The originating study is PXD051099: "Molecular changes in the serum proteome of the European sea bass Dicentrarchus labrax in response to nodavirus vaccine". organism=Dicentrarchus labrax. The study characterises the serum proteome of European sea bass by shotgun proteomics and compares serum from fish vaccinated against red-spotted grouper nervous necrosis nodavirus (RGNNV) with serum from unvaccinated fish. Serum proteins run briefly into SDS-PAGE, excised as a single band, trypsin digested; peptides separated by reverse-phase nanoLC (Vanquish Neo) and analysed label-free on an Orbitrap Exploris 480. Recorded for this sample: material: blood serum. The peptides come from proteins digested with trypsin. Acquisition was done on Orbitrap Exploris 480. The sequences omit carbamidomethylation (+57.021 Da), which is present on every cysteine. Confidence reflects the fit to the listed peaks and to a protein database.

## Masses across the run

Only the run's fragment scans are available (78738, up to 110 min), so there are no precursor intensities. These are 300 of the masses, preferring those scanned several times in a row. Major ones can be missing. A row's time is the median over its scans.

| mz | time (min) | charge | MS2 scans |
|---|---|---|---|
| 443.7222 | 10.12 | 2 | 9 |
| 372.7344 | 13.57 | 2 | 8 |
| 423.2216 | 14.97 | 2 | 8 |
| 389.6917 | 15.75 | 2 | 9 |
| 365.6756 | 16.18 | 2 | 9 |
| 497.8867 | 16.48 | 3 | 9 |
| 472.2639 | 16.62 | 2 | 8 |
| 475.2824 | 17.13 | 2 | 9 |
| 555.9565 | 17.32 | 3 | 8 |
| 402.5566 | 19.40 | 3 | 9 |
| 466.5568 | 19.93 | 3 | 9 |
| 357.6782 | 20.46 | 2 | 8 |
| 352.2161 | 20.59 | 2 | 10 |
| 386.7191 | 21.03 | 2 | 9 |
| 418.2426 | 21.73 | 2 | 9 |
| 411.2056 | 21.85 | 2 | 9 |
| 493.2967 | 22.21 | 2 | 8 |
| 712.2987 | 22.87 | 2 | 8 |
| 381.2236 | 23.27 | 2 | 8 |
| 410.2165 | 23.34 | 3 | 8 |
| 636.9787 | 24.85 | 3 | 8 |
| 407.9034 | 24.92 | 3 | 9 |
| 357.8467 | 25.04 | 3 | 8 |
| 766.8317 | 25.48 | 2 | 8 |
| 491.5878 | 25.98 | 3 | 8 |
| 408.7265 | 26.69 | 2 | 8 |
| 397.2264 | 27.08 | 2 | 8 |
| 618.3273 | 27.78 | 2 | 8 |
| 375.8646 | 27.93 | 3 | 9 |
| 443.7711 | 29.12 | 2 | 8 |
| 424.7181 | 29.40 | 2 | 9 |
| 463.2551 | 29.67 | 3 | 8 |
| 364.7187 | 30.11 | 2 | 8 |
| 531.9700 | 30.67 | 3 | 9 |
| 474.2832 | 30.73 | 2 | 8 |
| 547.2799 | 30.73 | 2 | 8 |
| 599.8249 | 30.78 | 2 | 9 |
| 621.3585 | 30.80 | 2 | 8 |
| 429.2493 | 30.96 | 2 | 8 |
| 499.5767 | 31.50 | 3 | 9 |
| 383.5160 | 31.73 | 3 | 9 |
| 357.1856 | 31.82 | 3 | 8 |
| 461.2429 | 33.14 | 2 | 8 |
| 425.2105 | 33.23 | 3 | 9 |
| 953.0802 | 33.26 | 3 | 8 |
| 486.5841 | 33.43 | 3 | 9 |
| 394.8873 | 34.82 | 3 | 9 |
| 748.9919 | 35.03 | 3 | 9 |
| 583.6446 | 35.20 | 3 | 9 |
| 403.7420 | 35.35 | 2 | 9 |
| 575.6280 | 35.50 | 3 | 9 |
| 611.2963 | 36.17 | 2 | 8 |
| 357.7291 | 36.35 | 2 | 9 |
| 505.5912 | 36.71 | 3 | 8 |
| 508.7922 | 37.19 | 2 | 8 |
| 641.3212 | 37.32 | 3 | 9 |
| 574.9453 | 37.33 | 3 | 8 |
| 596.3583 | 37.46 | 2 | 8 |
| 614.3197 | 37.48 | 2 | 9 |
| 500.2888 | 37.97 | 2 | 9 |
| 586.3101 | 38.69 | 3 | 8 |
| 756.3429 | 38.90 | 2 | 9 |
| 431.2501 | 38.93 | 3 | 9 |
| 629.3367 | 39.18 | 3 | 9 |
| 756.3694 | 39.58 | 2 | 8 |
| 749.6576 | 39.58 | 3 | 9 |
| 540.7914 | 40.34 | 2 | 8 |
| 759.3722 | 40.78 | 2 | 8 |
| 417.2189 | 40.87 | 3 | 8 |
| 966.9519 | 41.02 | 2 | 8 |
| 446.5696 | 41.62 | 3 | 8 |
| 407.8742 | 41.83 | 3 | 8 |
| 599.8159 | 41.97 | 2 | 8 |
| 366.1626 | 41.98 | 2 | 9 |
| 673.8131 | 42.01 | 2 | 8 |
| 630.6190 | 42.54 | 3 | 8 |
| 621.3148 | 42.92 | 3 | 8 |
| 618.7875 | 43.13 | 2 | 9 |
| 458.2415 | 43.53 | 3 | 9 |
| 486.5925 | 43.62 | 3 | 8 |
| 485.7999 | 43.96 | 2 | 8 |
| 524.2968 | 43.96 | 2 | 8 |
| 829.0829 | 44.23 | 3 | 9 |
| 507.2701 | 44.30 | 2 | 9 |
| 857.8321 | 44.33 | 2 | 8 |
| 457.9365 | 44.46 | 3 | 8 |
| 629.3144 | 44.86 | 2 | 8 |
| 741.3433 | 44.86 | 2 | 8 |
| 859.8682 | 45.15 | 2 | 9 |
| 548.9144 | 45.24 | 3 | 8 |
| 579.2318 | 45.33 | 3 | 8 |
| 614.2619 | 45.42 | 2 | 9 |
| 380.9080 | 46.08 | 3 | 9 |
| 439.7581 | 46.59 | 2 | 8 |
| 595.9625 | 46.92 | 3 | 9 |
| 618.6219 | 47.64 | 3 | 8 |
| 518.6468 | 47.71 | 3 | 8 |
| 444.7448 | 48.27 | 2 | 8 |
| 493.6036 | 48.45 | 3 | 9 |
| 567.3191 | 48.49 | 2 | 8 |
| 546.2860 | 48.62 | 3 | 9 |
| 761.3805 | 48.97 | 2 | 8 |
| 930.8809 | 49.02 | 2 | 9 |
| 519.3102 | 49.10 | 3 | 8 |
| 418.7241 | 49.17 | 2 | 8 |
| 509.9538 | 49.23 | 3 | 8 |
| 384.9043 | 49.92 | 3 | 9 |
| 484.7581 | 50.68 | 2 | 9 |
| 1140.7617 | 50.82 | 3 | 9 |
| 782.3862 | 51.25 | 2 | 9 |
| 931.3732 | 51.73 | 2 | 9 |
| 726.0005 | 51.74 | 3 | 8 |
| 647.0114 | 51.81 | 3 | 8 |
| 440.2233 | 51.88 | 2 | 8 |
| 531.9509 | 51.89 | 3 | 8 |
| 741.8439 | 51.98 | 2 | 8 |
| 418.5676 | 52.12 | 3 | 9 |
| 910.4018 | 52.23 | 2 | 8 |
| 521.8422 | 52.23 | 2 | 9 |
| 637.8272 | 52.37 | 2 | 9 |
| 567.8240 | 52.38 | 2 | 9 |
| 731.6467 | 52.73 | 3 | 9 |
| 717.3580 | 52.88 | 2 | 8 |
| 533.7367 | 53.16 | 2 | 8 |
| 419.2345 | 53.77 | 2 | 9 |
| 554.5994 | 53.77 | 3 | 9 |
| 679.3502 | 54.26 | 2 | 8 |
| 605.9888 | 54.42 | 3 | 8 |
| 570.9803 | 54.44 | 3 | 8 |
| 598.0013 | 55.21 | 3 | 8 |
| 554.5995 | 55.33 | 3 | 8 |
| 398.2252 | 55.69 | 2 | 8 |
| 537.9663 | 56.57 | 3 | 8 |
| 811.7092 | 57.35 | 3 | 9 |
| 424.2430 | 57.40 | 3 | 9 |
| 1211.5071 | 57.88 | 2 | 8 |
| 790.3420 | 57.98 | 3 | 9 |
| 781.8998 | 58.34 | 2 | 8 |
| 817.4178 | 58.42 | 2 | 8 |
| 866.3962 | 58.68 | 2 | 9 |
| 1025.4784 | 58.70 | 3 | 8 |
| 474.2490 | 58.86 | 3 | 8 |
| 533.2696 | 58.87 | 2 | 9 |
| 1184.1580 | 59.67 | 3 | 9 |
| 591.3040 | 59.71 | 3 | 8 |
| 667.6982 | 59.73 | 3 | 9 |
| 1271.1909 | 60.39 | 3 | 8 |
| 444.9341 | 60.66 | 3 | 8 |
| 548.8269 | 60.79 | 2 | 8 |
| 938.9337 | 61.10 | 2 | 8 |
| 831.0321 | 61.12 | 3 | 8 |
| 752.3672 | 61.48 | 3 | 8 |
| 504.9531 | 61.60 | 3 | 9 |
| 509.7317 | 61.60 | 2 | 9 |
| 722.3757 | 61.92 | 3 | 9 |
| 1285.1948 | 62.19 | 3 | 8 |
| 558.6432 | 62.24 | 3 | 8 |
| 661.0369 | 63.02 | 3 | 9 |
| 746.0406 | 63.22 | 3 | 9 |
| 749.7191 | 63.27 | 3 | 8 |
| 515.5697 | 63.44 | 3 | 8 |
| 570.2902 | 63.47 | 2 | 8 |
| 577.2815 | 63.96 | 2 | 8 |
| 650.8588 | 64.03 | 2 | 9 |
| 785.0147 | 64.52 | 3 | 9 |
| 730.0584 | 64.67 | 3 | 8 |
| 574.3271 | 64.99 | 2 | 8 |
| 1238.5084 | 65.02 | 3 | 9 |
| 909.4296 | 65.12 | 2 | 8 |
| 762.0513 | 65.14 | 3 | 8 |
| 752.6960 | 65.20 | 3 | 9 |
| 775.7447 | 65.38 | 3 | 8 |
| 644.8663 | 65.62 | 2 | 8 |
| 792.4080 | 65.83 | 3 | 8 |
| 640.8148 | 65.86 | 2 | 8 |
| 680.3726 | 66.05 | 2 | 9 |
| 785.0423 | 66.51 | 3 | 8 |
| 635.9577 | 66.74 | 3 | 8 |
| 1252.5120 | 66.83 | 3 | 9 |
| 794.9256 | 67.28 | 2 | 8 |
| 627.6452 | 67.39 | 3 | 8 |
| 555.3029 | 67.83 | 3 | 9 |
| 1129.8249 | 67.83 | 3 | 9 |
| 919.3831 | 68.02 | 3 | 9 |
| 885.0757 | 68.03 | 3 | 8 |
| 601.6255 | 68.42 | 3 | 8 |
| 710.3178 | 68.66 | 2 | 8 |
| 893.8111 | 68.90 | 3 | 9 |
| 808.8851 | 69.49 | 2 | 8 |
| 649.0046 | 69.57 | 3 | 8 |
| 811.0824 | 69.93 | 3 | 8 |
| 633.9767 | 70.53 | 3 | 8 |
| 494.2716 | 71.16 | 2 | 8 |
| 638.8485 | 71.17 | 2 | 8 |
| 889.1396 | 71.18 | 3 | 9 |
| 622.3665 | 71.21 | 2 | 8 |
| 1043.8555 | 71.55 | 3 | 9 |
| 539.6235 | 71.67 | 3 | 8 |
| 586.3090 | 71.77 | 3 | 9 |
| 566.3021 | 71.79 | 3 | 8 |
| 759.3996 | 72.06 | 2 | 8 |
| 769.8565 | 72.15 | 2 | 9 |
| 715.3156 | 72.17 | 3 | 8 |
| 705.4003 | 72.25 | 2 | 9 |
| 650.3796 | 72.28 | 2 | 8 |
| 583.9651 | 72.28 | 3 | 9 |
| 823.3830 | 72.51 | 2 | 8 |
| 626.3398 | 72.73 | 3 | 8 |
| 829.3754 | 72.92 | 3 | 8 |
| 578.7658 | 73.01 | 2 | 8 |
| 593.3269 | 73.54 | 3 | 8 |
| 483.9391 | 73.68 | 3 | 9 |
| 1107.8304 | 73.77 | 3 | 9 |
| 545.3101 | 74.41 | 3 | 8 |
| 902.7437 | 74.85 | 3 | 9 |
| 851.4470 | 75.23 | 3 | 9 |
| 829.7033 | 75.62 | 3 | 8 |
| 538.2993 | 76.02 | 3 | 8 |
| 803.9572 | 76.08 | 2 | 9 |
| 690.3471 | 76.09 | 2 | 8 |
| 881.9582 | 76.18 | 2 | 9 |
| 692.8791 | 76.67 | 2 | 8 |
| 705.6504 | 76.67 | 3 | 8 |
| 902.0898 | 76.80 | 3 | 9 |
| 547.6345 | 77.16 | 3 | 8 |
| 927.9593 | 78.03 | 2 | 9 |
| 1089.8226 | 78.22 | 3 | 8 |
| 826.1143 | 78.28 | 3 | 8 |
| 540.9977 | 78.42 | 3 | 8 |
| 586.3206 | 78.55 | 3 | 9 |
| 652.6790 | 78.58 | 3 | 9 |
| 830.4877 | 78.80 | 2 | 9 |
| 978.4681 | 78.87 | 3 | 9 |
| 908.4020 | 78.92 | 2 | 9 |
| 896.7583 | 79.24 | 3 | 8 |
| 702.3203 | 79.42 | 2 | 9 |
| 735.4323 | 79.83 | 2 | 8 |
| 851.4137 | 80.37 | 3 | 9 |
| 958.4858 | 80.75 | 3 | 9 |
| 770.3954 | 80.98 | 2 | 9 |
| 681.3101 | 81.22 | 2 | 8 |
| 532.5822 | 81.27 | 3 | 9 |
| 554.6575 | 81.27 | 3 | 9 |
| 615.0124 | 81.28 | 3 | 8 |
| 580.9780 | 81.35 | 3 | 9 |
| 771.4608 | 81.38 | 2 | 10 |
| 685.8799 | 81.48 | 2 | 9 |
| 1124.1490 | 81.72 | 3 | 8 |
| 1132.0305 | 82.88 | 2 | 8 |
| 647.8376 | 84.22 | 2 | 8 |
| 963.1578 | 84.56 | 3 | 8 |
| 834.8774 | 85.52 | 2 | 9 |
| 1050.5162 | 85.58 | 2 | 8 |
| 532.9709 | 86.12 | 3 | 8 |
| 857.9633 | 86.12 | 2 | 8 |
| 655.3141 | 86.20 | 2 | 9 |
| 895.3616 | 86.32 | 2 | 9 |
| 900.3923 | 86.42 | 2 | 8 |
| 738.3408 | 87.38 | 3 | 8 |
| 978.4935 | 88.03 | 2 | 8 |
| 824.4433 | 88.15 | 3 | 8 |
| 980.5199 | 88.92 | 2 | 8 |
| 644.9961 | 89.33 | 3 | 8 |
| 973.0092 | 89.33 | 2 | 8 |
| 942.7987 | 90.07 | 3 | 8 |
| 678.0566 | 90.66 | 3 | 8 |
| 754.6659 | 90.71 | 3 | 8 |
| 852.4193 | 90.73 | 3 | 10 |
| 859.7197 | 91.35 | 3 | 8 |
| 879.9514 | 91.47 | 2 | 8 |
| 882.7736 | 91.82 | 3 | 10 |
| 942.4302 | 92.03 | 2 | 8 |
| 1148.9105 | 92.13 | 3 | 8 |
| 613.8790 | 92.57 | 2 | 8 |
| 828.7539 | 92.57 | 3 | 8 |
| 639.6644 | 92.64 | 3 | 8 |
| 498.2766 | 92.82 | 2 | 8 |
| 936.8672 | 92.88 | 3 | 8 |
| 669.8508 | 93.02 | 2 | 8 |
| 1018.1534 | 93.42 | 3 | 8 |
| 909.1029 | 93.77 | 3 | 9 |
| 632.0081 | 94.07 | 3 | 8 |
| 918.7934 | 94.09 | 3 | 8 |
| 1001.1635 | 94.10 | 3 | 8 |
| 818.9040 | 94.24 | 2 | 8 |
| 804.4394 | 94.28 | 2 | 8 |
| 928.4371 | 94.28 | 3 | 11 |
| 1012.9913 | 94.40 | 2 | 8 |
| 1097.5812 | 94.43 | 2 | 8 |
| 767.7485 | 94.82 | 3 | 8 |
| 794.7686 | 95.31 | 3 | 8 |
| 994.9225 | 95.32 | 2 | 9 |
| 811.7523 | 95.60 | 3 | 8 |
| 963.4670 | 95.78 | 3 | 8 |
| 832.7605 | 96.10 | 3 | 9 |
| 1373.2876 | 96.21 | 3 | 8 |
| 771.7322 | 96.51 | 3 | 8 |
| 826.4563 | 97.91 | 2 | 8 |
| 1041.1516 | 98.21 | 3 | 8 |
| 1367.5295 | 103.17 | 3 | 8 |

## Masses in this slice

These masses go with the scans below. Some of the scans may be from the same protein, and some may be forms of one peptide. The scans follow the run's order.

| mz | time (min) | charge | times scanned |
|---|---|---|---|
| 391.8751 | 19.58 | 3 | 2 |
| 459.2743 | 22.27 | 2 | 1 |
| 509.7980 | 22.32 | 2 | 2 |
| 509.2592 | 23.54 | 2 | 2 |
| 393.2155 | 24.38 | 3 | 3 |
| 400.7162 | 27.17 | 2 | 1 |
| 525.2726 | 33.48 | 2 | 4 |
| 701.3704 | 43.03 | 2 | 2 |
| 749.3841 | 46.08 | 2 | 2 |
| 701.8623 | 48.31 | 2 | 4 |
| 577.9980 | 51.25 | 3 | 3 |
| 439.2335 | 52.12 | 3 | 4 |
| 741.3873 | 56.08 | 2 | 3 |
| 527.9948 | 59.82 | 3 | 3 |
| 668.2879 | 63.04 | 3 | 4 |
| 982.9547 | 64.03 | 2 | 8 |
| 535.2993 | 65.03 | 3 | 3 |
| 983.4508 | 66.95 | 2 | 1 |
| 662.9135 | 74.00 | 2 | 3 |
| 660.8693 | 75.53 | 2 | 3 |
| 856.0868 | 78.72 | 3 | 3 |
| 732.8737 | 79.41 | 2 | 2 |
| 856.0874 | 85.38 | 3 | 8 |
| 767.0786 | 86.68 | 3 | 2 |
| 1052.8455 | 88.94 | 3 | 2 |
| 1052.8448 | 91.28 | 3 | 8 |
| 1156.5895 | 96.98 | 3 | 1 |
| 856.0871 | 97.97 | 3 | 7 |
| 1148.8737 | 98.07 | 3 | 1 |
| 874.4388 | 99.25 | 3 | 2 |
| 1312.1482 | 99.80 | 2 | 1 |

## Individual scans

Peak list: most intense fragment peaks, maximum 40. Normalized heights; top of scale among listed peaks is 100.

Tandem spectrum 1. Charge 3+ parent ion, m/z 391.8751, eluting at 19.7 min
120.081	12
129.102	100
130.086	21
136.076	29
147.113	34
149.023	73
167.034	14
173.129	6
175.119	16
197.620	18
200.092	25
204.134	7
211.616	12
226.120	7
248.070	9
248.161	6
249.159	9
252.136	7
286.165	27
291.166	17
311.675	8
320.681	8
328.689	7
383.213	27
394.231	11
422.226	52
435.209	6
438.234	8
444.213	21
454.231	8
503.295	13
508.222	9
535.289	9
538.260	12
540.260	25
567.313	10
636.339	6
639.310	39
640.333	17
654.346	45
Proposed peptide: RQHITDTFR
Estimated probability: 0.95
Peak labels: 175.119 = y_1+, 538.260 = y_4+, 639.310 = y_5+, 422.226 = b_3+, 211.616 = b_3++, 394.231 = a_3+, 120.081 = imm. F

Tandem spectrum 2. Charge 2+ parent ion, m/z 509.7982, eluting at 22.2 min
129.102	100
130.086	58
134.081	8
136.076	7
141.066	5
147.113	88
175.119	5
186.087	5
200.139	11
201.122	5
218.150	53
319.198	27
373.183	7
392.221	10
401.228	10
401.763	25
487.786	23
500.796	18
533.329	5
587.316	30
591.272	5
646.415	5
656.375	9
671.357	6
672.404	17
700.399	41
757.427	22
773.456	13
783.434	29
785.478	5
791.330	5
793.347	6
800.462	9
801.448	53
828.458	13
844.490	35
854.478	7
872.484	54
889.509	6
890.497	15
Proposed peptide: TDRLTITAK
Estimated probability: 0.99
Peak labels: 147.113 = y_1+, 218.150 = y_2+, 319.198 = y_3+, 533.329 = y_5+, 646.415 = y_6+, 401.763 = y_7++, 373.183 = b_3+, 587.316 = b_5+, 700.399 = b_6+, 801.448 = b_7+, 401.228 = b_7++, 872.484 = b_8+, 129.102 = y_1-H2O+, 130.086 = y_1-NH3+, 200.139 = y_2-H2O+, 201.122 = y_2-NH3+, 783.434 = b_7-H2O+, 392.221 = b_7-H2O++, 854.478 = b_8-H2O+, 672.404 = a_6+, 773.456 = a_7+, 844.490 = a_8+, 500.796 = p-H2O++

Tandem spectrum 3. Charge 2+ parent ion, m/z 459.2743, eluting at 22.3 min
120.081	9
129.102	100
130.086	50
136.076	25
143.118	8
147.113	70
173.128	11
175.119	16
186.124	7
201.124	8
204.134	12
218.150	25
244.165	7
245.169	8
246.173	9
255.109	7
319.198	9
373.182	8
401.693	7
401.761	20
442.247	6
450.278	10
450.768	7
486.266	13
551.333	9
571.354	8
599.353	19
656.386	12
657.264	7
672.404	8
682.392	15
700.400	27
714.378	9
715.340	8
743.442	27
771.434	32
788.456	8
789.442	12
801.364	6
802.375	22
Relative to scan 2, the neutral mass is about 101.05 Da lighter. The peaks in common include that scan's y_1+, y_2+, y_3+ and y_7++. Shifted by that mass: scan 2's b_5+ to 486.266 (b_4+ here), b_6+ to 599.353 (b_5+ here), b_7+ to 700.400 (b_6+ here), b_8+ to 771.434 (b_7+ here).
Proposed peptide: DRLTITAK
Estimated probability: 0.99
Peak labels: 147.113 = y_1+, 218.150 = y_2+, 319.198 = y_3+, 401.761 = y_7++, 486.266 = b_4+, 599.353 = b_5+, 700.400 = b_6+, 771.434 = b_7+, 129.102 = y_1-H2O+, 130.086 = y_1-NH3+, 201.124 = y_2-NH3+, 255.109 = b_2-NH3+, 682.392 = b_6-H2O+, 571.354 = a_5+, 672.404 = a_6+, 743.442 = a_7+

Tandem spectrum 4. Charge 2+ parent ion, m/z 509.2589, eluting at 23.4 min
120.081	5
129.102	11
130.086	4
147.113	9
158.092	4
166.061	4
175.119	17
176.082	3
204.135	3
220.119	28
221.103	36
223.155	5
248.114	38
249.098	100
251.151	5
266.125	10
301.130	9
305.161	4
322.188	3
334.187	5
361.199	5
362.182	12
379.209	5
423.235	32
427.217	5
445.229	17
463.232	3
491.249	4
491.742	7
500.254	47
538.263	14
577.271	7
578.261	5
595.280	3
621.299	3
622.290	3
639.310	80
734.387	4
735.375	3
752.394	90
Against scan 1, the neutral mass is about 156.10 Da lighter. The peaks in common include that scan's y_1+, y_4+ and y_5+. Shifted by that mass: scan 1's b_3+ to 266.125 (b_2+ here).
Proposed peptide: QHITDTFR
Estimated probability: 0.99
Peak labels: 175.119 = y_1+, 322.188 = y_2+, 423.235 = y_3+, 538.263 = y_4+, 639.310 = y_5+, 752.394 = y_6+, 445.229 = y_7++, 266.125 = b_2+, 379.209 = b_3+, 595.280 = b_5+, 158.092 = y_1-NH3+, 305.161 = y_2-NH3+, 621.299 = y_5-H2O+, 622.290 = y_5-NH3+, 734.387 = y_6-H2O+, 248.114 = b_2-H2O+, 249.098 = b_2-NH3+, 361.199 = b_3-H2O+, 362.182 = b_3-NH3+, 463.232 = b_4-NH3+, 577.271 = b_5-H2O+, 578.261 = b_5-NH3+, 500.254 = p-H2O++, 223.155 = int HI-CO, 251.151 = int HI, 120.081 = imm. F

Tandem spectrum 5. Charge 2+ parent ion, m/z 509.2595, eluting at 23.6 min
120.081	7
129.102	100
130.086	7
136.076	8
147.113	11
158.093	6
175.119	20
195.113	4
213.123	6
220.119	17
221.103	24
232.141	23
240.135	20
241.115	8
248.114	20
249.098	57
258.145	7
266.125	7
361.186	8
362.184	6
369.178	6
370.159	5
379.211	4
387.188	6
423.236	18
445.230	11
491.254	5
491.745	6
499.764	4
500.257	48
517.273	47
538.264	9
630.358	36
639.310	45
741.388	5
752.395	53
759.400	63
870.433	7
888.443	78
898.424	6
Same precursor as scan 4 and at about the same time. The peaks in common include scan 4's b_2+, b_3+, y_1+, y_3+, y_4+, y_5+, y_6+ and y_7++.
Proposed peptide: QHITDTFR
Estimated probability: 0.99
Peak labels: 175.119 = y_1+, 423.236 = y_3+, 538.264 = y_4+, 639.310 = y_5+, 752.395 = y_6+, 445.230 = y_7++, 266.125 = b_2+, 379.211 = b_3+, 158.093 = y_1-NH3+, 248.114 = b_2-H2O+, 249.098 = b_2-NH3+, 362.184 = b_3-NH3+, 500.257 = p-H2O++, 120.081 = imm. F

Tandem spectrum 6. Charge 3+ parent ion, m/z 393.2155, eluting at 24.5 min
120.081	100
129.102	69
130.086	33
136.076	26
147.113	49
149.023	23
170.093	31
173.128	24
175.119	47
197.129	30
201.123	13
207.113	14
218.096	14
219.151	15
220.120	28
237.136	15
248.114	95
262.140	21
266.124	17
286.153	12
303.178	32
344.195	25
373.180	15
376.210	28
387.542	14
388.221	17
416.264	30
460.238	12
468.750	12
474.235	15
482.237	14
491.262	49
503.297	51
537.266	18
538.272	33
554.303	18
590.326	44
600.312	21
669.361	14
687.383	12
Proposed peptide: KQSFPSSLQR
Estimated probability: 0.99
Peak labels: 175.119 = y_1+, 303.178 = y_2+, 416.264 = y_3+, 503.297 = y_4+, 590.326 = y_5+, 687.383 = y_6+, 344.195 = b_3+, 491.262 = b_4+, 286.153 = y_2-NH3+, 669.361 = y_6-H2O+, 120.081 = b_2-H2O++, 474.235 = b_4-NH3+, 373.180 = b_7-NH3++, 387.542 = p-NH3+++, 173.128 = int SL-CO, 201.123 = int SL

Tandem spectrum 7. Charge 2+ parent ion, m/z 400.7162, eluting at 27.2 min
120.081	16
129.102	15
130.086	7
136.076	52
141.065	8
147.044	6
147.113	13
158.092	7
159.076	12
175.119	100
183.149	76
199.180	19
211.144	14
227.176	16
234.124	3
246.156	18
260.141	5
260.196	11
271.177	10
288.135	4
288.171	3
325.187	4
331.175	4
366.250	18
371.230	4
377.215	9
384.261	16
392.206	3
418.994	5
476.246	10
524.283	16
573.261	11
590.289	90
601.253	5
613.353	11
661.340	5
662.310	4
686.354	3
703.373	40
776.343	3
Proposed peptide: PINTEAR
Estimated probability: 0.98
Peak labels: 175.119 = y_1+, 246.156 = y_2+, 476.246 = y_4+, 590.289 = y_5+, 703.373 = y_6+, 211.144 = b_2+, 325.187 = b_3+, 158.092 = y_1-NH3+, 573.261 = y_5-NH3+, 686.354 = y_6-NH3+, 183.149 = a_2+, 392.206 = p-NH3++

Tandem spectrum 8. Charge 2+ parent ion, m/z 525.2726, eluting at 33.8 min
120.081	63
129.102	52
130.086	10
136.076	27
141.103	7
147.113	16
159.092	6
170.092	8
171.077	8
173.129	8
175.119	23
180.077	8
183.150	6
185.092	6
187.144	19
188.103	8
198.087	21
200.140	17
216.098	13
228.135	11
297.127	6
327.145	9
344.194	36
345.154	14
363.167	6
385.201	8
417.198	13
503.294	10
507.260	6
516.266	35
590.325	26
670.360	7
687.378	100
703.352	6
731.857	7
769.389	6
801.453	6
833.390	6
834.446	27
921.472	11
Compared with scan 6, this peptide measures about 128.09 Da lighter. Recurring here: scan 6's y_1+, y_4+, y_5+ and y_6+. Moved by the same mass: that scan's b_3+ to 216.098 (b_2+ here), b_4+ to 363.167 (b_3+ here).
Proposed peptide: QSFPSSLQR
Estimated probability: 0.99
Peak labels: 175.119 = y_1+, 503.294 = y_4+, 590.325 = y_5+, 687.378 = y_6+, 344.194 = y_6++, 834.446 = y_7+, 921.472 = y_8+, 216.098 = b_2+, 363.167 = b_3+, 198.087 = b_2-H2O+, 345.154 = b_3-H2O+, 188.103 = a_2+, 516.266 = p-H2O++, 185.092 = int PS, 120.081 = imm. F

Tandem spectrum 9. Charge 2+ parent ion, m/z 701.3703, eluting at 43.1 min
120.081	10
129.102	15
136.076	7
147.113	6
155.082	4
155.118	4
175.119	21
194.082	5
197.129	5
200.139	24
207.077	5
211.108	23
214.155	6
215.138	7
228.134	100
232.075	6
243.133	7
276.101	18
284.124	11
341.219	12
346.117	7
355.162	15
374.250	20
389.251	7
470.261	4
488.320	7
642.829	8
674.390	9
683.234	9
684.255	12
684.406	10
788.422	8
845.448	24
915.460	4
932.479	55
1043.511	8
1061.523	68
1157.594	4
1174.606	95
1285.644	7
Proposed peptide: VQIESGNGEVTLR
Estimated probability: 0.99
Peak labels: 175.119 = y_1+, 389.251 = y_3+, 488.320 = y_4+, 674.390 = y_6+, 788.422 = y_7+, 845.448 = y_8+, 932.479 = y_9+, 1061.523 = y_10+, 1174.606 = y_11+, 228.134 = b_2+, 341.219 = b_3+, 470.261 = b_4+, 915.460 = y_9-NH3+, 1043.511 = y_10-H2O+, 1285.644 = y_12-NH3+, 642.829 = y_12-H2O++, 211.108 = b_2-NH3+, 200.139 = a_2+, 197.129 = int TL-H2O, 215.138 = int TL, 243.133 = int IE

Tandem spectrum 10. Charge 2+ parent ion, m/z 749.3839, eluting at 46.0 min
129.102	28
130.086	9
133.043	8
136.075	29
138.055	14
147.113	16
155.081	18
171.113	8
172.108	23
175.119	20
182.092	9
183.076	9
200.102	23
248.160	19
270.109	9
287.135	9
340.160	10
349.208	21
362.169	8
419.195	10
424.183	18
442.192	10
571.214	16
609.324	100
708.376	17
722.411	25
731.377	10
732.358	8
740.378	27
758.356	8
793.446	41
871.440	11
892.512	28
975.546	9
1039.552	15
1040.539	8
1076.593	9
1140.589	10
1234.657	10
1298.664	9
Proposed peptide: QASATM[Oxidation]VALPYTTK
Estimated probability: 0.99
Peak labels: 147.113 = y_1+, 248.160 = y_2+, 349.208 = y_3+, 609.324 = y_5+, 722.411 = y_6+, 793.446 = y_7+, 892.512 = y_8+, 1039.552 = y_9+, 1140.589 = y_10+, 1298.664 = y_12+, 200.102 = b_2+, 287.135 = b_3+, 129.102 = y_1-H2O+, 130.086 = y_1-NH3+, 975.546 = y_9-CH4SO+, 1076.593 = y_10-CH4SO+, 182.092 = b_2-H2O+, 183.076 = b_2-NH3+, 270.109 = b_3-NH3+, 340.160 = b_4-H2O+, 442.192 = b_5-NH3+, 758.356 = b_8-H2O+, 871.440 = b_9-H2O+, 172.108 = a_2+, 740.378 = p-H2O++, 171.113 = int VA, 362.169 = int PYT, 419.195 = int ATM[Oxidation]V, 136.075 = imm. Y

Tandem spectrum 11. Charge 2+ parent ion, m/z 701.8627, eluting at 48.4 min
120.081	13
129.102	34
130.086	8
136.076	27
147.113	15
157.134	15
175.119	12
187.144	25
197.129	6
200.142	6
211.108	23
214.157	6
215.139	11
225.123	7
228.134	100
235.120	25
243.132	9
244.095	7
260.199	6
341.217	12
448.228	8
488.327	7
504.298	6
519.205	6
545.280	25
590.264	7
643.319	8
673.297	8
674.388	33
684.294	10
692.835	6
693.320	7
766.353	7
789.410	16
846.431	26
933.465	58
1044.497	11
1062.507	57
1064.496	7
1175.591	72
Against scan 9, this peptide measures about 0.98 Da heavier. Shared peaks include scan 9's b_2+, b_3+, y_1+ and y_6+. Moved by the same mass: scan 9's y_7+ to 789.410, y_8+ to 846.431, y_9+ to 933.465, y_10+ to 1062.507, y_11+ to 1175.591.
Proposed peptide: VQIESGN[Deamidated]GEVTLR
Estimated probability: 0.99
Peak labels: 175.119 = y_1+, 674.388 = y_6+, 789.410 = y_7+, 846.431 = y_8+, 933.465 = y_9+, 1062.507 = y_10+, 1175.591 = y_11+, 228.134 = b_2+, 341.217 = b_3+, 1044.497 = y_10-H2O+, 643.319 = y_12-H2O++, 211.108 = b_2-NH3+, 200.142 = a_2+, 187.144 = int TL-CO, 197.129 = int TL-H2O, 215.139 = int TL, 225.123 = int IE-H2O, 243.132 = int IE

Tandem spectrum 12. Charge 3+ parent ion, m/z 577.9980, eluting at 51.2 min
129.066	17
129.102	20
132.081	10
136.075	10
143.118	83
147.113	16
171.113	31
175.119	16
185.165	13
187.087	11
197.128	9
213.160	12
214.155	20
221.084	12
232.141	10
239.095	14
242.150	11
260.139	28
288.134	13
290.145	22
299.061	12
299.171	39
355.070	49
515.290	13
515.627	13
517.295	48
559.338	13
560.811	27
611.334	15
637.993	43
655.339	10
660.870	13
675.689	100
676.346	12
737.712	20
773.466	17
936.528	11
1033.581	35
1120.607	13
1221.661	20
Proposed peptide: GIQIVTSPYTIHFKK
Estimated probability: 0.99
Peak labels: 147.113 = y_1+, 559.338 = y_4+, 773.466 = y_6+, 936.528 = y_7+, 1033.581 = y_8+, 517.295 = y_8++, 1120.607 = y_9+, 560.811 = y_9++, 1221.661 = y_10+, 611.334 = y_10++, 660.870 = y_11++, 171.113 = b_2+, 299.171 = b_3+, 129.102 = y_1-H2O+, 143.118 = a_2+, 185.165 = int IV-CO, 213.160 = int IV, 214.155 = int IQ-CO, 242.150 = int IQ, 136.075 = imm. Y

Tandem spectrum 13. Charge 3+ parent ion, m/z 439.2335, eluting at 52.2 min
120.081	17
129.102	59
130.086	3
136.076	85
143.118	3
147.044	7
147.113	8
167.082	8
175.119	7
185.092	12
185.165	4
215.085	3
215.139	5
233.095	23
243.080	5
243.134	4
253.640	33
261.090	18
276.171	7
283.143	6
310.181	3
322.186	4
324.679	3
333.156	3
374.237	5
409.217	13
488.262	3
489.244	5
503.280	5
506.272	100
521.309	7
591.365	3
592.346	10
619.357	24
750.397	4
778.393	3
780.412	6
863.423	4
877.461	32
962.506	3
Proposed peptide: YFKPGMAFNLK
Estimated probability: 0.99
Peak labels: 147.113 = y_1+, 374.237 = y_3+, 521.309 = y_4+, 592.346 = y_5+, 780.412 = y_7+, 877.461 = y_8+, 503.280 = y_9++, 129.102 = y_1-H2O+, 130.086 = y_1-NH3+, 283.143 = a_2+, 333.156 = int AFN, 120.081 = imm. F, 136.076 = imm. Y
Looks chimeric with: EMLPSFR (2+), giving 175.119 = y_1+, 261.090 = b_2+, 322.186 = y_2+, 409.217 = y_3+, 506.272 = y_4+, 619.357 = y_5+, 750.397 = y_6+

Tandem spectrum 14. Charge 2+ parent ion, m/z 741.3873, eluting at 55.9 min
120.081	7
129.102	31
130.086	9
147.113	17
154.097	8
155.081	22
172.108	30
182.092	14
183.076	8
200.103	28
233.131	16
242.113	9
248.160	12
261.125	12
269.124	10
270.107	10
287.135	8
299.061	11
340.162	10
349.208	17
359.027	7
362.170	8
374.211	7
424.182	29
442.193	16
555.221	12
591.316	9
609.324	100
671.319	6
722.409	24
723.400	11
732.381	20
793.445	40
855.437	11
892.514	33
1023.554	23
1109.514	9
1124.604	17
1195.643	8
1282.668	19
Compared with scan 10, this peptide measures about 15.99 Da lighter. The peaks in common include scan 10's b_3+, y_1+, y_2+, y_3+, y_5+, y_6+, y_7+ and y_8+. Shifted by that mass: scan 10's y_9+ to 1023.554, y_10+ to 1124.604, y_12+ to 1282.668.
Proposed peptide: QASATMVALPYTTK
Estimated probability: 0.99
Peak labels: 147.113 = y_1+, 248.160 = y_2+, 349.208 = y_3+, 609.324 = y_5+, 722.409 = y_6+, 793.445 = y_7+, 892.514 = y_8+, 1023.554 = y_9+, 1124.604 = y_10+, 1195.643 = y_11+, 1282.668 = y_12+, 200.103 = b_2+, 287.135 = b_3+, 129.102 = y_1-H2O+, 130.086 = y_1-NH3+, 591.316 = y_5-H2O+, 182.092 = b_2-H2O+, 183.076 = b_2-NH3+, 269.124 = b_3-H2O+, 270.107 = b_3-NH3+, 340.162 = b_4-H2O+, 442.193 = b_5-NH3+, 671.319 = b_7-H2O+, 855.437 = b_9-H2O+, 172.108 = a_2+, 732.381 = p-H2O++, 261.125 = int PY, 362.170 = int PYT

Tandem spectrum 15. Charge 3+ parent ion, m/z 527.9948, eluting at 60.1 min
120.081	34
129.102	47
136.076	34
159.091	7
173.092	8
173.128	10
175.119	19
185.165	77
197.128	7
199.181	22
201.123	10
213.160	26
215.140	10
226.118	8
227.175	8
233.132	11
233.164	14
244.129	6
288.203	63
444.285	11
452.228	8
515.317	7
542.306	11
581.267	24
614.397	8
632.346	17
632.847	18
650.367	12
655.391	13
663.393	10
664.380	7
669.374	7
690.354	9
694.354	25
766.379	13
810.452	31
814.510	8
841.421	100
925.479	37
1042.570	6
Proposed peptide: TRGQVLISLVAPVTK
Estimated probability: 0.90
Peak labels: 444.285 = y_4+, 515.317 = y_5+, 614.397 = y_6+, 814.510 = y_8+, 542.306 = b_5+, 655.391 = b_6+, 129.102 = y_1-H2O+

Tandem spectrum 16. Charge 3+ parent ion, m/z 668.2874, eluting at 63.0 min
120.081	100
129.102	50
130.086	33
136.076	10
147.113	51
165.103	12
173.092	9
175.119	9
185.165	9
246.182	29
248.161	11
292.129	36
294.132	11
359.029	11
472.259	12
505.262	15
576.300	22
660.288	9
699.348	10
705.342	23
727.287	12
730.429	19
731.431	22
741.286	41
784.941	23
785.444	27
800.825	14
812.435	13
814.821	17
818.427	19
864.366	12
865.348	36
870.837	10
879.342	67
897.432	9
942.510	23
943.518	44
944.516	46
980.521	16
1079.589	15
Proposed peptide: FQSNPQQSYYAEFEVK, carrying a calcium ion in place of two protons (+37.947 Da) at an undetermined site
Estimated probability: 0.40
Peak labels: 147.113 = y_1+, 246.182 = y_2+, 864.366 = y_14++, 129.102 = y_1-H2O+, 130.086 = y_1-NH3+, 505.262 = y_4-NH3+, 120.081 = imm. F, 136.076 = imm. Y

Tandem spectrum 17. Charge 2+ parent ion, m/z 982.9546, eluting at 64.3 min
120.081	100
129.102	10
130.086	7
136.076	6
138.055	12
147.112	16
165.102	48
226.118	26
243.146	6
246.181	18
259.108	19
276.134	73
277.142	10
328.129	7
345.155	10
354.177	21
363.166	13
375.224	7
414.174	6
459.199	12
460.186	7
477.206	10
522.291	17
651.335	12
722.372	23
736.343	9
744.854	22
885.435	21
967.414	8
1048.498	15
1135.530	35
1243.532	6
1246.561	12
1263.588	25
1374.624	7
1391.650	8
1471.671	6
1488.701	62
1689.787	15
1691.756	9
Proposed peptide: FQSNPQQSYYAEFEVK
Estimated probability: 0.99
Peak labels: 147.112 = y_1+, 246.181 = y_2+, 375.224 = y_3+, 522.291 = y_4+, 651.335 = y_5+, 722.372 = y_6+, 885.435 = y_7+, 1048.498 = y_8+, 1135.530 = y_9+, 1263.588 = y_10+, 1391.650 = y_11+, 1488.701 = y_12+, 744.854 = y_12++, 1689.787 = y_14+, 276.134 = b_2+, 363.166 = b_3+, 477.206 = b_4+, 1243.532 = b_10+, 129.102 = y_1-H2O+, 130.086 = y_1-NH3+, 1246.561 = y_10-NH3+, 1374.624 = y_11-NH3+, 1471.671 = y_12-NH3+, 736.343 = y_12-NH3++, 259.108 = b_2-NH3+, 345.155 = b_3-H2O+, 459.199 = b_4-H2O+, 460.186 = b_4-NH3+, 226.118 = int PQ, 354.177 = int PQQ, 120.081 = imm. F, 136.076 = imm. Y

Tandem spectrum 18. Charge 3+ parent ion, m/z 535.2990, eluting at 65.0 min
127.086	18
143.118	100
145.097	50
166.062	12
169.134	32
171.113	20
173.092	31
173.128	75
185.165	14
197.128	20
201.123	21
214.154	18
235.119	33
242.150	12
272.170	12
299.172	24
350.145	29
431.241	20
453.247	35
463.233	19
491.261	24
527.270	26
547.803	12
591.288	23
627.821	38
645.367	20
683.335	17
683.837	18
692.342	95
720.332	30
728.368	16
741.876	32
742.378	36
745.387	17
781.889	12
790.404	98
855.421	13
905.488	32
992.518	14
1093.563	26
Relative to scan 12, the neutral mass is about 128.10 Da lighter. Recurring here: scan 12's b_2+ and b_3+. Moved by the same mass, divided by the ion's charge: that scan's y_4+ to 431.241 (y_3+ here), y_6+ to 645.367 (y_5+ here), y_8+ to 905.488 (y_7+ here), y_8++ to 453.247 (y_7++ here), y_9+ to 992.518 (y_8+ here).
Proposed peptide: GIQIVTSPYTIHFK
Estimated probability: 0.99
Peak labels: 431.241 = y_3+, 645.367 = y_5+, 905.488 = y_7+, 453.247 = y_7++, 992.518 = y_8+, 1093.563 = y_9+, 171.113 = b_2+, 299.172 = b_3+, 143.118 = a_2+

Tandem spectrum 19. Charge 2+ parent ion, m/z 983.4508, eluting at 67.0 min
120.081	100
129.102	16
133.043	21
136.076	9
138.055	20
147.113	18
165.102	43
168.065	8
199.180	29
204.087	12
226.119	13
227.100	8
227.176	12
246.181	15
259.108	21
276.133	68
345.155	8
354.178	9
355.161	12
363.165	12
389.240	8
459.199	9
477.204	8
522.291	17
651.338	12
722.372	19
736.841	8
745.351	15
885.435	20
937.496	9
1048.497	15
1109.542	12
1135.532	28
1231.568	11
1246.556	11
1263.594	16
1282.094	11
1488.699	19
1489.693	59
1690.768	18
Compared with scan 17, this peptide measures about 0.99 Da heavier. Recurring here: scan 17's y_2+, y_4+, y_5+, y_6+, y_7+, y_8+, y_9+ and y_10+. Moved by the same mass, divided by the ion's charge: scan 17's y_12+ to 1489.693, y_12++ to 745.351, y_14+ to 1690.768.
Proposed peptide: FQSNPQ[Deamidated]QSYYAEFEVK
Estimated probability: 0.90
Peak labels: 147.113 = y_1+, 246.181 = y_2+, 522.291 = y_4+, 651.338 = y_5+, 722.372 = y_6+, 885.435 = y_7+, 1048.497 = y_8+, 1135.532 = y_9+, 1263.594 = y_10+, 1489.693 = y_12+, 745.351 = y_12++, 1690.768 = y_14+, 276.133 = b_2+, 363.165 = b_3+, 477.204 = b_4+, 129.102 = y_1-H2O+, 1246.556 = y_10-NH3+, 736.841 = y_12-NH3++, 259.108 = b_2-NH3+, 345.155 = b_3-H2O+, 459.199 = b_4-H2O+, 227.100 = int PQ[Deamidated], 355.161 = int PQ[Deamidated]Q, 120.081 = imm. F, 136.076 = imm. Y

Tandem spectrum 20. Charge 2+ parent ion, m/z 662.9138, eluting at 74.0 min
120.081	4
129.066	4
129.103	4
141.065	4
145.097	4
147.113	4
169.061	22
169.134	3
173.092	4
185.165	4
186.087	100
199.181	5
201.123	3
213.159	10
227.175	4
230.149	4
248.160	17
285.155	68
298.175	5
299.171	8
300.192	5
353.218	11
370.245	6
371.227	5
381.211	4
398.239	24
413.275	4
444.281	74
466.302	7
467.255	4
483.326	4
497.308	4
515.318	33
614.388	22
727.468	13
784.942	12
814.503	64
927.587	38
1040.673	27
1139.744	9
Compared with scan 15, this peptide measures about 257.15 Da lighter. Shared peaks include scan 15's y_4+, y_5+, y_6+ and y_8+. Shifted by that mass: scan 15's b_5+ to 285.155 (b_3+ here), b_6+ to 398.239 (b_4+ here).
Proposed peptide: GQVLISLVAPVTK
Estimated probability: 0.99
Peak labels: 147.113 = y_1+, 248.160 = y_2+, 444.281 = y_4+, 515.318 = y_5+, 614.388 = y_6+, 727.468 = y_7+, 814.503 = y_8+, 927.587 = y_9+, 1040.673 = y_10+, 1139.744 = y_11+, 186.087 = b_2+, 285.155 = b_3+, 398.239 = b_4+, 129.103 = y_1-H2O+, 230.149 = y_2-H2O+, 497.308 = y_5-H2O+, 169.061 = b_2-NH3+, 381.211 = b_4-NH3+, 370.245 = a_4+, 185.165 = int VL-CO, 199.181 = int LI-CO, 201.123 = int IS, 213.159 = int VL, 227.175 = int LI, 298.175 = int PVT, 300.192 = int SLV, 371.227 = int SLVA, 413.275 = int VLIS

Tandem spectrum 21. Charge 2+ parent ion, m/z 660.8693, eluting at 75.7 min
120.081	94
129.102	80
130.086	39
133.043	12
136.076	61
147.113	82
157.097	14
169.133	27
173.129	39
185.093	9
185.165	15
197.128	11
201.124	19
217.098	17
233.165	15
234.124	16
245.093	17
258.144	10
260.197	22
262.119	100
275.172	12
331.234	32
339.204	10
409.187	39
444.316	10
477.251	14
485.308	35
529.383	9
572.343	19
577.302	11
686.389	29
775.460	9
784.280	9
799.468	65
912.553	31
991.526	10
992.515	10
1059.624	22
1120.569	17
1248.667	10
Proposed peptide: FNFILNSPIQK
Estimated probability: 0.99
Peak labels: 147.113 = y_1+, 275.172 = y_2+, 485.308 = y_4+, 572.343 = y_5+, 686.389 = y_6+, 799.468 = y_7+, 912.553 = y_8+, 1059.624 = y_9+, 262.119 = b_2+, 409.187 = b_3+, 129.102 = y_1-H2O+, 130.086 = y_1-NH3+, 258.144 = y_2-NH3+, 245.093 = b_2-NH3+, 234.124 = a_2+, 157.097 = int SP-CO, 185.093 = int SP, 339.204 = int PIQ, 120.081 = imm. F

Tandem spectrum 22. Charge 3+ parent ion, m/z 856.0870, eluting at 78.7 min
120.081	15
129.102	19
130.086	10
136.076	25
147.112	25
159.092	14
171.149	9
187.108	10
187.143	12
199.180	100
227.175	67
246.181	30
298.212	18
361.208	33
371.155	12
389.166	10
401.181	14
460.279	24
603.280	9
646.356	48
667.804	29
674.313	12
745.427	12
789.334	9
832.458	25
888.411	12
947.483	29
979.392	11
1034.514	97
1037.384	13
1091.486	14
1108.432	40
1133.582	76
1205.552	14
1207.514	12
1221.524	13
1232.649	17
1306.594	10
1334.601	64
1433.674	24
Proposed peptide: ILAYYHTN[Deamidated]NNEVVSDSVWVDVK
Estimated probability: 0.40
Not ruled out: ILAYYHTNN[Deamidated]NEVVSDSVWVDVK 0.30; ILAYYHTNNN[Deamidated]EVVSDSVWVDVK 0.20
Peak labels, assuming the first: 147.112 = y_1+, 246.181 = y_2+, 361.208 = y_3+, 460.279 = y_4+, 646.356 = y_5+, 745.427 = y_6+, 832.458 = y_7+, 947.483 = y_8+, 1034.514 = y_9+, 1133.582 = y_10+, 1232.649 = y_11+, 227.175 = b_2+, 298.212 = b_3+, 1205.552 = b_10+, 603.280 = b_10++, 1334.601 = b_11+, 667.804 = b_11++, 1433.674 = b_12+, 129.102 = y_1-H2O+, 130.086 = y_1-NH3+, 199.180 = a_2+, 187.108 = int VS, 389.166 = int VSDS, 401.181 = int WVD, 136.076 = imm. Y, 159.092 = imm. W

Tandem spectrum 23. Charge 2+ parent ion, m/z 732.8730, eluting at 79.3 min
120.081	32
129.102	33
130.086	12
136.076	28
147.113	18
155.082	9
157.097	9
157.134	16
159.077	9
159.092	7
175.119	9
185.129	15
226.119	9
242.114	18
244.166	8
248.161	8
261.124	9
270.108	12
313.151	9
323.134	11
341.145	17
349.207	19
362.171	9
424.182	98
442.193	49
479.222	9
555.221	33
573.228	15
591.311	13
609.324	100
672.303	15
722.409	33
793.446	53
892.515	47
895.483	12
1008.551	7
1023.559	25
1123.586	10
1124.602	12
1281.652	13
Against scan 14, this peptide measures about 17.03 Da lighter. The peaks in common include that scan's y_2+, y_3+, y_5+, y_6+, y_7+, y_8+, y_9+ and y_10+. Moved by the same mass: that scan's b_3+ to 270.108.
Proposed peptide: [Gln->pyro-Glu]-QASATMVALPYTTK
Estimated probability: 0.99
Peak labels: 147.113 = y_1+, 248.161 = y_2+, 349.207 = y_3+, 609.324 = y_5+, 722.409 = y_6+, 793.446 = y_7+, 892.515 = y_8+, 1023.559 = y_9+, 1124.602 = y_10+, 270.108 = b_3+, 341.145 = b_4+, 442.193 = b_5+, 573.228 = b_6+, 672.303 = b_7+, 129.102 = y_1-H2O+, 130.086 = y_1-NH3+, 591.311 = y_5-H2O+, 323.134 = b_4-H2O+, 424.182 = b_5-H2O+, 555.221 = b_6-H2O+, 155.082 = a_2+, 242.114 = a_3+, 313.151 = a_4+, 157.134 = int AL-CO, 159.077 = int AS, 185.129 = int AL, 261.124 = int PY, 362.171 = int PYT, 136.076 = imm. Y

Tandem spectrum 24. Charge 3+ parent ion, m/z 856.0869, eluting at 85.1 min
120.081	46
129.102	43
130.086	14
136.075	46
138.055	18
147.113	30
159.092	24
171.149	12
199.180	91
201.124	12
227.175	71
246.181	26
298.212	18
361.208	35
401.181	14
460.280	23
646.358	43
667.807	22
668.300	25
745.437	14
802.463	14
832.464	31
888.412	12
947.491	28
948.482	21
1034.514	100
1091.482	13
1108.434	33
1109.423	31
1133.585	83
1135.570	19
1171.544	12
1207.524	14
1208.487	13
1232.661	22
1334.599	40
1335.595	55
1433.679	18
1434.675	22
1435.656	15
Proposed peptide: ILAYYHTNN[Deamidated]NEVVSDSVWVDVK
Estimated probability: 0.35
Not ruled out: ILAYYHTN[Deamidated]NNEVVSDSVWVDVK 0.35; ILAYYHTNNN[Deamidated]EVVSDSVWVDVK 0.25
Peak labels, assuming the first: 147.113 = y_1+, 246.181 = y_2+, 361.208 = y_3+, 460.280 = y_4+, 646.358 = y_5+, 745.437 = y_6+, 832.464 = y_7+, 947.491 = y_8+, 1034.514 = y_9+, 1133.585 = y_10+, 1232.661 = y_11+, 227.175 = b_2+, 298.212 = b_3+, 1334.599 = b_11+, 667.807 = b_11++, 1433.679 = b_12+, 129.102 = y_1-H2O+, 130.086 = y_1-NH3+, 199.180 = a_2+, 401.181 = int WVD, 136.075 = imm. Y, 159.092 = imm. W, 1335.595 = b_11+ M+1, 1434.675 = b_12+ M+1

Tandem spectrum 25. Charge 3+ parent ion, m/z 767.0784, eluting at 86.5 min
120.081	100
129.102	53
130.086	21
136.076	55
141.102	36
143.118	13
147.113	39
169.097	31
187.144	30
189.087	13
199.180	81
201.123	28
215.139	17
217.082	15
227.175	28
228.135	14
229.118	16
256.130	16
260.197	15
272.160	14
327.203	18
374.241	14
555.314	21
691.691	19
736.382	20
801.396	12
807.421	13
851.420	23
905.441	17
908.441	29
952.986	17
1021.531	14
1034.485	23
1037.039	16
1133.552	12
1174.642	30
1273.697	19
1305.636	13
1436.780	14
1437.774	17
Proposed peptide: LIPASSFFYVDSEELKVNIK
Estimated probability: 0.90
Peak labels: 147.113 = y_1+, 260.197 = y_2+, 374.241 = y_3+, 1174.642 = y_10+, 1273.697 = y_11+, 1436.780 = y_12+, 952.986 = y_16++, 1037.039 = y_18++, 691.691 = y_18+++, 227.175 = b_2+, 129.102 = y_1-H2O+, 130.086 = y_1-NH3+, 905.441 = b_16-NH3++, 199.180 = a_2+, 141.102 = int PA-CO, 169.097 = int PA, 189.087 = int SE-CO, 217.082 = int SE, 228.135 = int NI, 256.130 = int PAS, 327.203 = int VNI, 120.081 = imm. F, 136.076 = imm. Y, 1437.774 = y_12+ M+1

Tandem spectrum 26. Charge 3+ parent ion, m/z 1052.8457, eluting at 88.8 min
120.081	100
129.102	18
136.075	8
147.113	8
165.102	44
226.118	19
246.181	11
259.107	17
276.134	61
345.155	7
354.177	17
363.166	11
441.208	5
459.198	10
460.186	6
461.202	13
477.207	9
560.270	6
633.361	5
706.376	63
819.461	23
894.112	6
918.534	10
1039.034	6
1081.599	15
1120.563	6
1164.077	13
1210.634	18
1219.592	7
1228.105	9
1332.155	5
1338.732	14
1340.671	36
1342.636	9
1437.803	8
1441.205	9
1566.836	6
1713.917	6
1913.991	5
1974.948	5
Compared with scan 17, this peptide measures about 1191.62 Da heavier. Shared peaks include scan 17's b_2+, b_3+, b_4+, y_1+ and y_2+. Shifted by that mass, divided by the ion's charge: that scan's y_3+ to 1566.836 (y_13+ here), y_4+ to 1713.917 (y_14+ here), y_6+ to 1913.991 (y_16+ here), y_12++ to 1340.671 (y_22++ here).
Proposed peptide: FQSNPQQSYYAEFEVKEYVLPSFEVK
Estimated probability: 0.99
Peak labels: 147.113 = y_1+, 246.181 = y_2+, 706.376 = y_6+, 819.461 = y_7+, 918.534 = y_8+, 1081.599 = y_9+, 1210.634 = y_10+, 1338.732 = y_11+, 1437.803 = y_12+, 1566.836 = y_13+, 1713.917 = y_14+, 1913.991 = y_16+, 1039.034 = y_17++, 1120.563 = y_18++, 1164.077 = y_19++, 1228.105 = y_20++, 1340.671 = y_22++, 1441.205 = y_24++, 276.134 = b_2+, 363.166 = b_3+, 477.207 = b_4+, 129.102 = y_1-H2O+, 1219.592 = y_20-NH3++, 1332.155 = y_22-NH3++, 259.107 = b_2-NH3+, 345.155 = b_3-H2O+, 459.198 = b_4-H2O+, 460.186 = b_4-NH3+, 226.118 = int PQ, 354.177 = int PQQ, 441.208 = int PQQS, 461.202 = int PSFE, 560.270 = int PSFEV, 120.081 = imm. F, 136.075 = imm. Y

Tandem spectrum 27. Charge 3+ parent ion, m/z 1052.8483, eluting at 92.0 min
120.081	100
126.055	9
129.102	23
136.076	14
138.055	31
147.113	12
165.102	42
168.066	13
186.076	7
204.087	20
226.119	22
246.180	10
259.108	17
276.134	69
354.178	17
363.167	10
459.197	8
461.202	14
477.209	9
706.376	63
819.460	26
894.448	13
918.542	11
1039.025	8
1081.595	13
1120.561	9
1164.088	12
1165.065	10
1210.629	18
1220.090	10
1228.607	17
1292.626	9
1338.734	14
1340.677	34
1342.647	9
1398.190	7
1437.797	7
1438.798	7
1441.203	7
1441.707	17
The same precursor as scan 26, but 3 min later. Shared peaks include scan 26's y_10+, y_11+, y_12+, y_17++, y_18++, y_19++, y_22++ and y_24++.
Proposed peptide: FQSNPQQSYYAEFEVKEYVLPSFEVK
Estimated probability: 0.99
Peak labels: 147.113 = y_1+, 246.180 = y_2+, 706.376 = y_6+, 819.460 = y_7+, 918.542 = y_8+, 1081.595 = y_9+, 1210.629 = y_10+, 1338.734 = y_11+, 1437.797 = y_12+, 1039.025 = y_17++, 1120.561 = y_18++, 1164.088 = y_19++, 1340.677 = y_22++, 1441.203 = y_24++, 276.134 = b_2+, 363.167 = b_3+, 477.209 = b_4+, 129.102 = y_1-H2O+, 259.108 = b_2-NH3+, 459.197 = b_4-H2O+, 226.119 = int PQ, 354.178 = int PQQ, 461.202 = int PSFE, 120.081 = imm. F, 136.076 = imm. Y, 1438.798 = y_12+ M+1, 1441.707 = y_24++ M+1

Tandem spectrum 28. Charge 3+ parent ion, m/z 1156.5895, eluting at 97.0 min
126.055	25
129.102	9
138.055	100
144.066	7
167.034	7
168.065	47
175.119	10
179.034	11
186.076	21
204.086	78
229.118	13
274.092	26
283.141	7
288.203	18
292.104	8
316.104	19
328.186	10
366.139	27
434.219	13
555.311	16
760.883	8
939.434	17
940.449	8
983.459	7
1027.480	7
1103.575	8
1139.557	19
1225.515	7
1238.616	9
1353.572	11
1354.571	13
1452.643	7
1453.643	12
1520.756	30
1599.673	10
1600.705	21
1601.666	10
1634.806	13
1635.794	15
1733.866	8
Proposed peptide: VEVLNPDDTPAQGVTVVVNPGQVTVFTAAN[Deamidated]GMAR
Estimated probability: 0.85
Peak labels: 175.119 = y_1+, 434.219 = y_4+, 939.434 = y_9+, 1139.557 = y_11+, 1238.616 = y_12+, 1520.756 = y_15+, 760.883 = y_15++, 1634.806 = y_16+, 1733.866 = y_17+, 229.118 = b_2+, 328.186 = b_3+, 555.311 = b_5+, 983.459 = b_9+, 1635.794 = b_16+, 283.141 = int PGQ

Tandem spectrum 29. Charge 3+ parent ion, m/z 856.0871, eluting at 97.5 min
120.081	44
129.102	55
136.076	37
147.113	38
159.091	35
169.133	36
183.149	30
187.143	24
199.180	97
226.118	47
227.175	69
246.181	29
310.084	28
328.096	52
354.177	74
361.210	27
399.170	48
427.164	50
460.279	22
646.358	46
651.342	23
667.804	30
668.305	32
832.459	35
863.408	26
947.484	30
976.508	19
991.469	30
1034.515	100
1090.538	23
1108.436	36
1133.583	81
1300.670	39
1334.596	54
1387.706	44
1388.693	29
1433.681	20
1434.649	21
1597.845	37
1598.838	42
Proposed peptide: ILAYYHTNNN[Deamidated]EVVSDSVWVDVK
Estimated probability: 0.80
Not ruled out: ILAYYHTNN[Deamidated]NEVVSDSVWVDVK 0.10; ILAYYHTN[Deamidated]NNEVVSDSVWVDVK 0.10
Peak labels, assuming the first: 147.113 = y_1+, 246.181 = y_2+, 361.210 = y_3+, 460.279 = y_4+, 646.358 = y_5+, 832.459 = y_7+, 947.484 = y_8+, 1034.515 = y_9+, 1133.583 = y_10+, 227.175 = b_2+, 1090.538 = b_9+, 1334.596 = b_11+, 667.804 = b_11++, 1433.681 = b_12+, 129.102 = y_1-H2O+, 199.180 = a_2+, 136.076 = imm. Y, 159.091 = imm. W, 668.305 = b_11++ M+1

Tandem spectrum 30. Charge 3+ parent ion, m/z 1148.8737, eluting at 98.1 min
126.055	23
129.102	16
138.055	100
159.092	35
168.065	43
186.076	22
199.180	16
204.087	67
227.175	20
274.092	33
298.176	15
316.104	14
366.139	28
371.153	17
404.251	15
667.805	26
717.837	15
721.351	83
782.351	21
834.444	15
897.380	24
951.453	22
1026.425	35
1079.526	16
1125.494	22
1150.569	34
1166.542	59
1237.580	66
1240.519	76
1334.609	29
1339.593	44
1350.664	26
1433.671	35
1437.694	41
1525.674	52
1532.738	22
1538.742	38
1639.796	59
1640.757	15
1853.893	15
Proposed peptide: ILAYYHTN[Deamidated]NNEVVSDSVWVDVKDSCMGSLK
Estimated probability: 0.20
Not ruled out: ILAYYHTNN[Deamidated]NEVVSDSVWVDVKDSCMGSLK 0.20; ILAYYHTNNN[Deamidated]EVVSDSVWVDVKDSCMGSLK 0.15
Peak labels, assuming the first: 404.251 = y_4+, 782.351 = y_7+, 897.380 = y_8+, 227.175 = b_2+, 1334.609 = b_11+, 667.805 = b_11++, 1433.671 = b_12+, 1532.738 = b_13+, 129.102 = y_1-H2O+, 1640.757 = b_29-H2O++, 199.180 = a_2+, 159.092 = imm. W

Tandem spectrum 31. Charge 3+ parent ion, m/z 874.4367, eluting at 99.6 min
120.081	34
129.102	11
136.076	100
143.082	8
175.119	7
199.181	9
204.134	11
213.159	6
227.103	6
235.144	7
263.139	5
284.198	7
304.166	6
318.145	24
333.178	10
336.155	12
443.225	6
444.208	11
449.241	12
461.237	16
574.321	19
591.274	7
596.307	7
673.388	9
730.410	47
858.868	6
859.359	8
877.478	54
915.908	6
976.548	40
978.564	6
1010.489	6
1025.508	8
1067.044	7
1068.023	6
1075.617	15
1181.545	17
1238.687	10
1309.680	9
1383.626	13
Proposed peptide: ATYLFGEEVNGMAYVVFGVIQEGK
Estimated probability: 0.99
Peak labels: 204.134 = y_2+, 333.178 = y_3+, 461.237 = y_4+, 574.321 = y_5+, 673.388 = y_6+, 730.410 = y_7+, 877.478 = y_8+, 976.548 = y_9+, 1075.617 = y_10+, 1238.687 = y_11+, 336.155 = b_3+, 449.241 = b_4+, 596.307 = b_5+, 1010.489 = b_9+, 1181.545 = b_11+, 1383.626 = b_13+, 129.102 = y_1-H2O+, 443.225 = y_4-H2O+, 444.208 = y_4-NH3+, 318.145 = b_3-H2O+, 213.159 = int VI, 235.144 = int YV-CO, 263.139 = int YV, 304.166 = int VFG, 120.081 = imm. F, 136.076 = imm. Y

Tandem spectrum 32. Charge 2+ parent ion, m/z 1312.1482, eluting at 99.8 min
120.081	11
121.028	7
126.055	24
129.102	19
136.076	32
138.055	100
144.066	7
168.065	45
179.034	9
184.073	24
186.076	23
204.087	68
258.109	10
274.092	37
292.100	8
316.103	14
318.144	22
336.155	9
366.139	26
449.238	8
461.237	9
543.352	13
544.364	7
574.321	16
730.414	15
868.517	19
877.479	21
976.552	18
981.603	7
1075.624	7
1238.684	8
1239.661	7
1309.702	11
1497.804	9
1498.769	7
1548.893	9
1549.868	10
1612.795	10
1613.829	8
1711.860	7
Proposed peptide: ATYLFGEEVN[Deamidated]GMAYVVFGVIQEGK picked at isotope +1
Estimated probability: 0.90
Peak labels: 461.237 = y_4+, 574.321 = y_5+, 730.414 = y_7+, 877.479 = y_8+, 976.552 = y_9+, 1075.624 = y_10+, 1238.684 = y_11+, 1309.702 = y_12+, 1497.804 = y_14+, 1612.795 = y_15+, 1711.860 = y_16+, 336.155 = b_3+, 449.238 = b_4+, 129.102 = y_1-H2O+, 318.144 = b_3-H2O+, 120.081 = imm. F, 136.076 = imm. Y

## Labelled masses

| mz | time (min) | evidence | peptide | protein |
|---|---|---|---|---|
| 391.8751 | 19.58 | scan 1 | RQHITDTFR | Complement component c3-1 (F8R8R0) |
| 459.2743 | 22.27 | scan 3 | DRLTITAK | Complement component c3-1 (F8R8R0) |
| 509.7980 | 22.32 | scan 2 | TDRLTITAK | Complement component c3-1 (F8R8R0) |
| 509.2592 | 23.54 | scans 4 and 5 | QHITDTFR | Complement component c3-1 (F8R8R0) |
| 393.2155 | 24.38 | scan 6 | KQSFPSSLQR | Complement component c3-1 (F8R8R0) |
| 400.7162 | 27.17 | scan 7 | PINTEAR | Complement component c3-1 (F8R8R0) |
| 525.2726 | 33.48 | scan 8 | QSFPSSLQR | Complement component c3-1 (F8R8R0) |
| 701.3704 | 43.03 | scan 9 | VQIESGNGEVTLR | Complement component c3-1 (F8R8R0) |
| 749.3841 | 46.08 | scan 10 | QASATM[Oxidation]VALPYTTK | Complement component c3-1 (F8R8R0) |
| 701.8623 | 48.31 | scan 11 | VQIESGN[Deamidated]GEVTLR | Complement component c3-1 (F8R8R0) |
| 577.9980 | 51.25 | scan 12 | GIQIVTSPYTIHFKK | Complement component c3-1 (F8R8R0) |
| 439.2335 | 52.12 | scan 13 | YFKPGMAFNLK | Complement component c3-1 (F8R8R0) |
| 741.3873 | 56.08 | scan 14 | QASATMVALPYTTK | Complement component c3-1 (F8R8R0) |
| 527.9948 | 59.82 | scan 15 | TRGQVLISLVAPVTK | Complement component c3-1 (F8R8R0) |
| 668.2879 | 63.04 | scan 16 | FQSNPQQSYYAEFEVK + a calcium ion in place of two protons (+37.947 Da) (site open) (only a guess) | Complement component c3-1 (F8R8R0), if the peptide is right |
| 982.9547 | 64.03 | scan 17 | FQSNPQQSYYAEFEVK | Complement component c3-1 (F8R8R0) |
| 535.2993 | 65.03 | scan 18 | GIQIVTSPYTIHFK | Complement component c3-1 (F8R8R0) |
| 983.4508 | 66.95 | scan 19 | FQSNPQ[Deamidated]QSYYAEFEVK | Complement component c3-1 (F8R8R0) |
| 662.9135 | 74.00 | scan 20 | GQVLISLVAPVTK | Complement component c3-1 (F8R8R0) |
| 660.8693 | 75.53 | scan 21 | FNFILNSPIQK | Complement component c3-1 (F8R8R0) |
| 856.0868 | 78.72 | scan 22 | ILAYYHTN[Deamidated]NNEVVSDSVWVDVK (site uncertain) | Complement component c3-1 (F8R8R0) |
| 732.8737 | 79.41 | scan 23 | [Gln->pyro-Glu]-QASATMVALPYTTK | Complement component c3-1 (F8R8R0) |
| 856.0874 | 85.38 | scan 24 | ILAYYHTNN[Deamidated]NEVVSDSVWVDVK (site uncertain) | Complement component c3-1 (F8R8R0) |
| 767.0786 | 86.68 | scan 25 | LIPASSFFYVDSEELKVNIK | Complement component c3-1 (F8R8R0) |
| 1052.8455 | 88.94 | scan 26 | FQSNPQQSYYAEFEVKEYVLPSFEVK | Complement component c3-1 (F8R8R0) |
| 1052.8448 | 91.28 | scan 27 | FQSNPQQSYYAEFEVKEYVLPSFEVK | Complement component c3-1 (F8R8R0) |
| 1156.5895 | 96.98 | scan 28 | VEVLNPDDTPAQGVTVVVNPGQVTVFTAAN[Deamidated]GMAR | Complement component c3-1 (F8R8R0) |
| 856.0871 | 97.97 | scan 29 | ILAYYHTNNN[Deamidated]EVVSDSVWVDVK (site uncertain) | Complement component c3-1 (F8R8R0) |
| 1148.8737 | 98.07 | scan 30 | ILAYYHTN[Deamidated]NNEVVSDSVWVDVKDSCMGSLK (only a guess) | Complement component c3-1 (F8R8R0), if the peptide is right |
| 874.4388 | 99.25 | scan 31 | ATYLFGEEVNGMAYVVFGVIQEGK | Complement component c3-1 (F8R8R0) |
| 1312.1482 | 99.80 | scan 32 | ATYLFGEEVN[Deamidated]GMAYVVFGVIQEGK picked at isotope +1 | Complement component c3-1 (F8R8R0) |

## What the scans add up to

- Scans 1, 2, 3, 4, 5, 6, 7, 8, 9, 10, 11, 12, 13, 14, 15, 17, 18, 19, 20, 21, 22, 23, 24, 25, 26, 27, 28, 29, 31 and 32: 21 peptides of Complement component c3-1 (C3, F8R8R0). These scans cover residues 217-318, 349-363, 367-411, 413-428, 439-452, 474-484, 504-518 and 526-547 of its 1653 residues. Scans 16 and 30 may belong here too.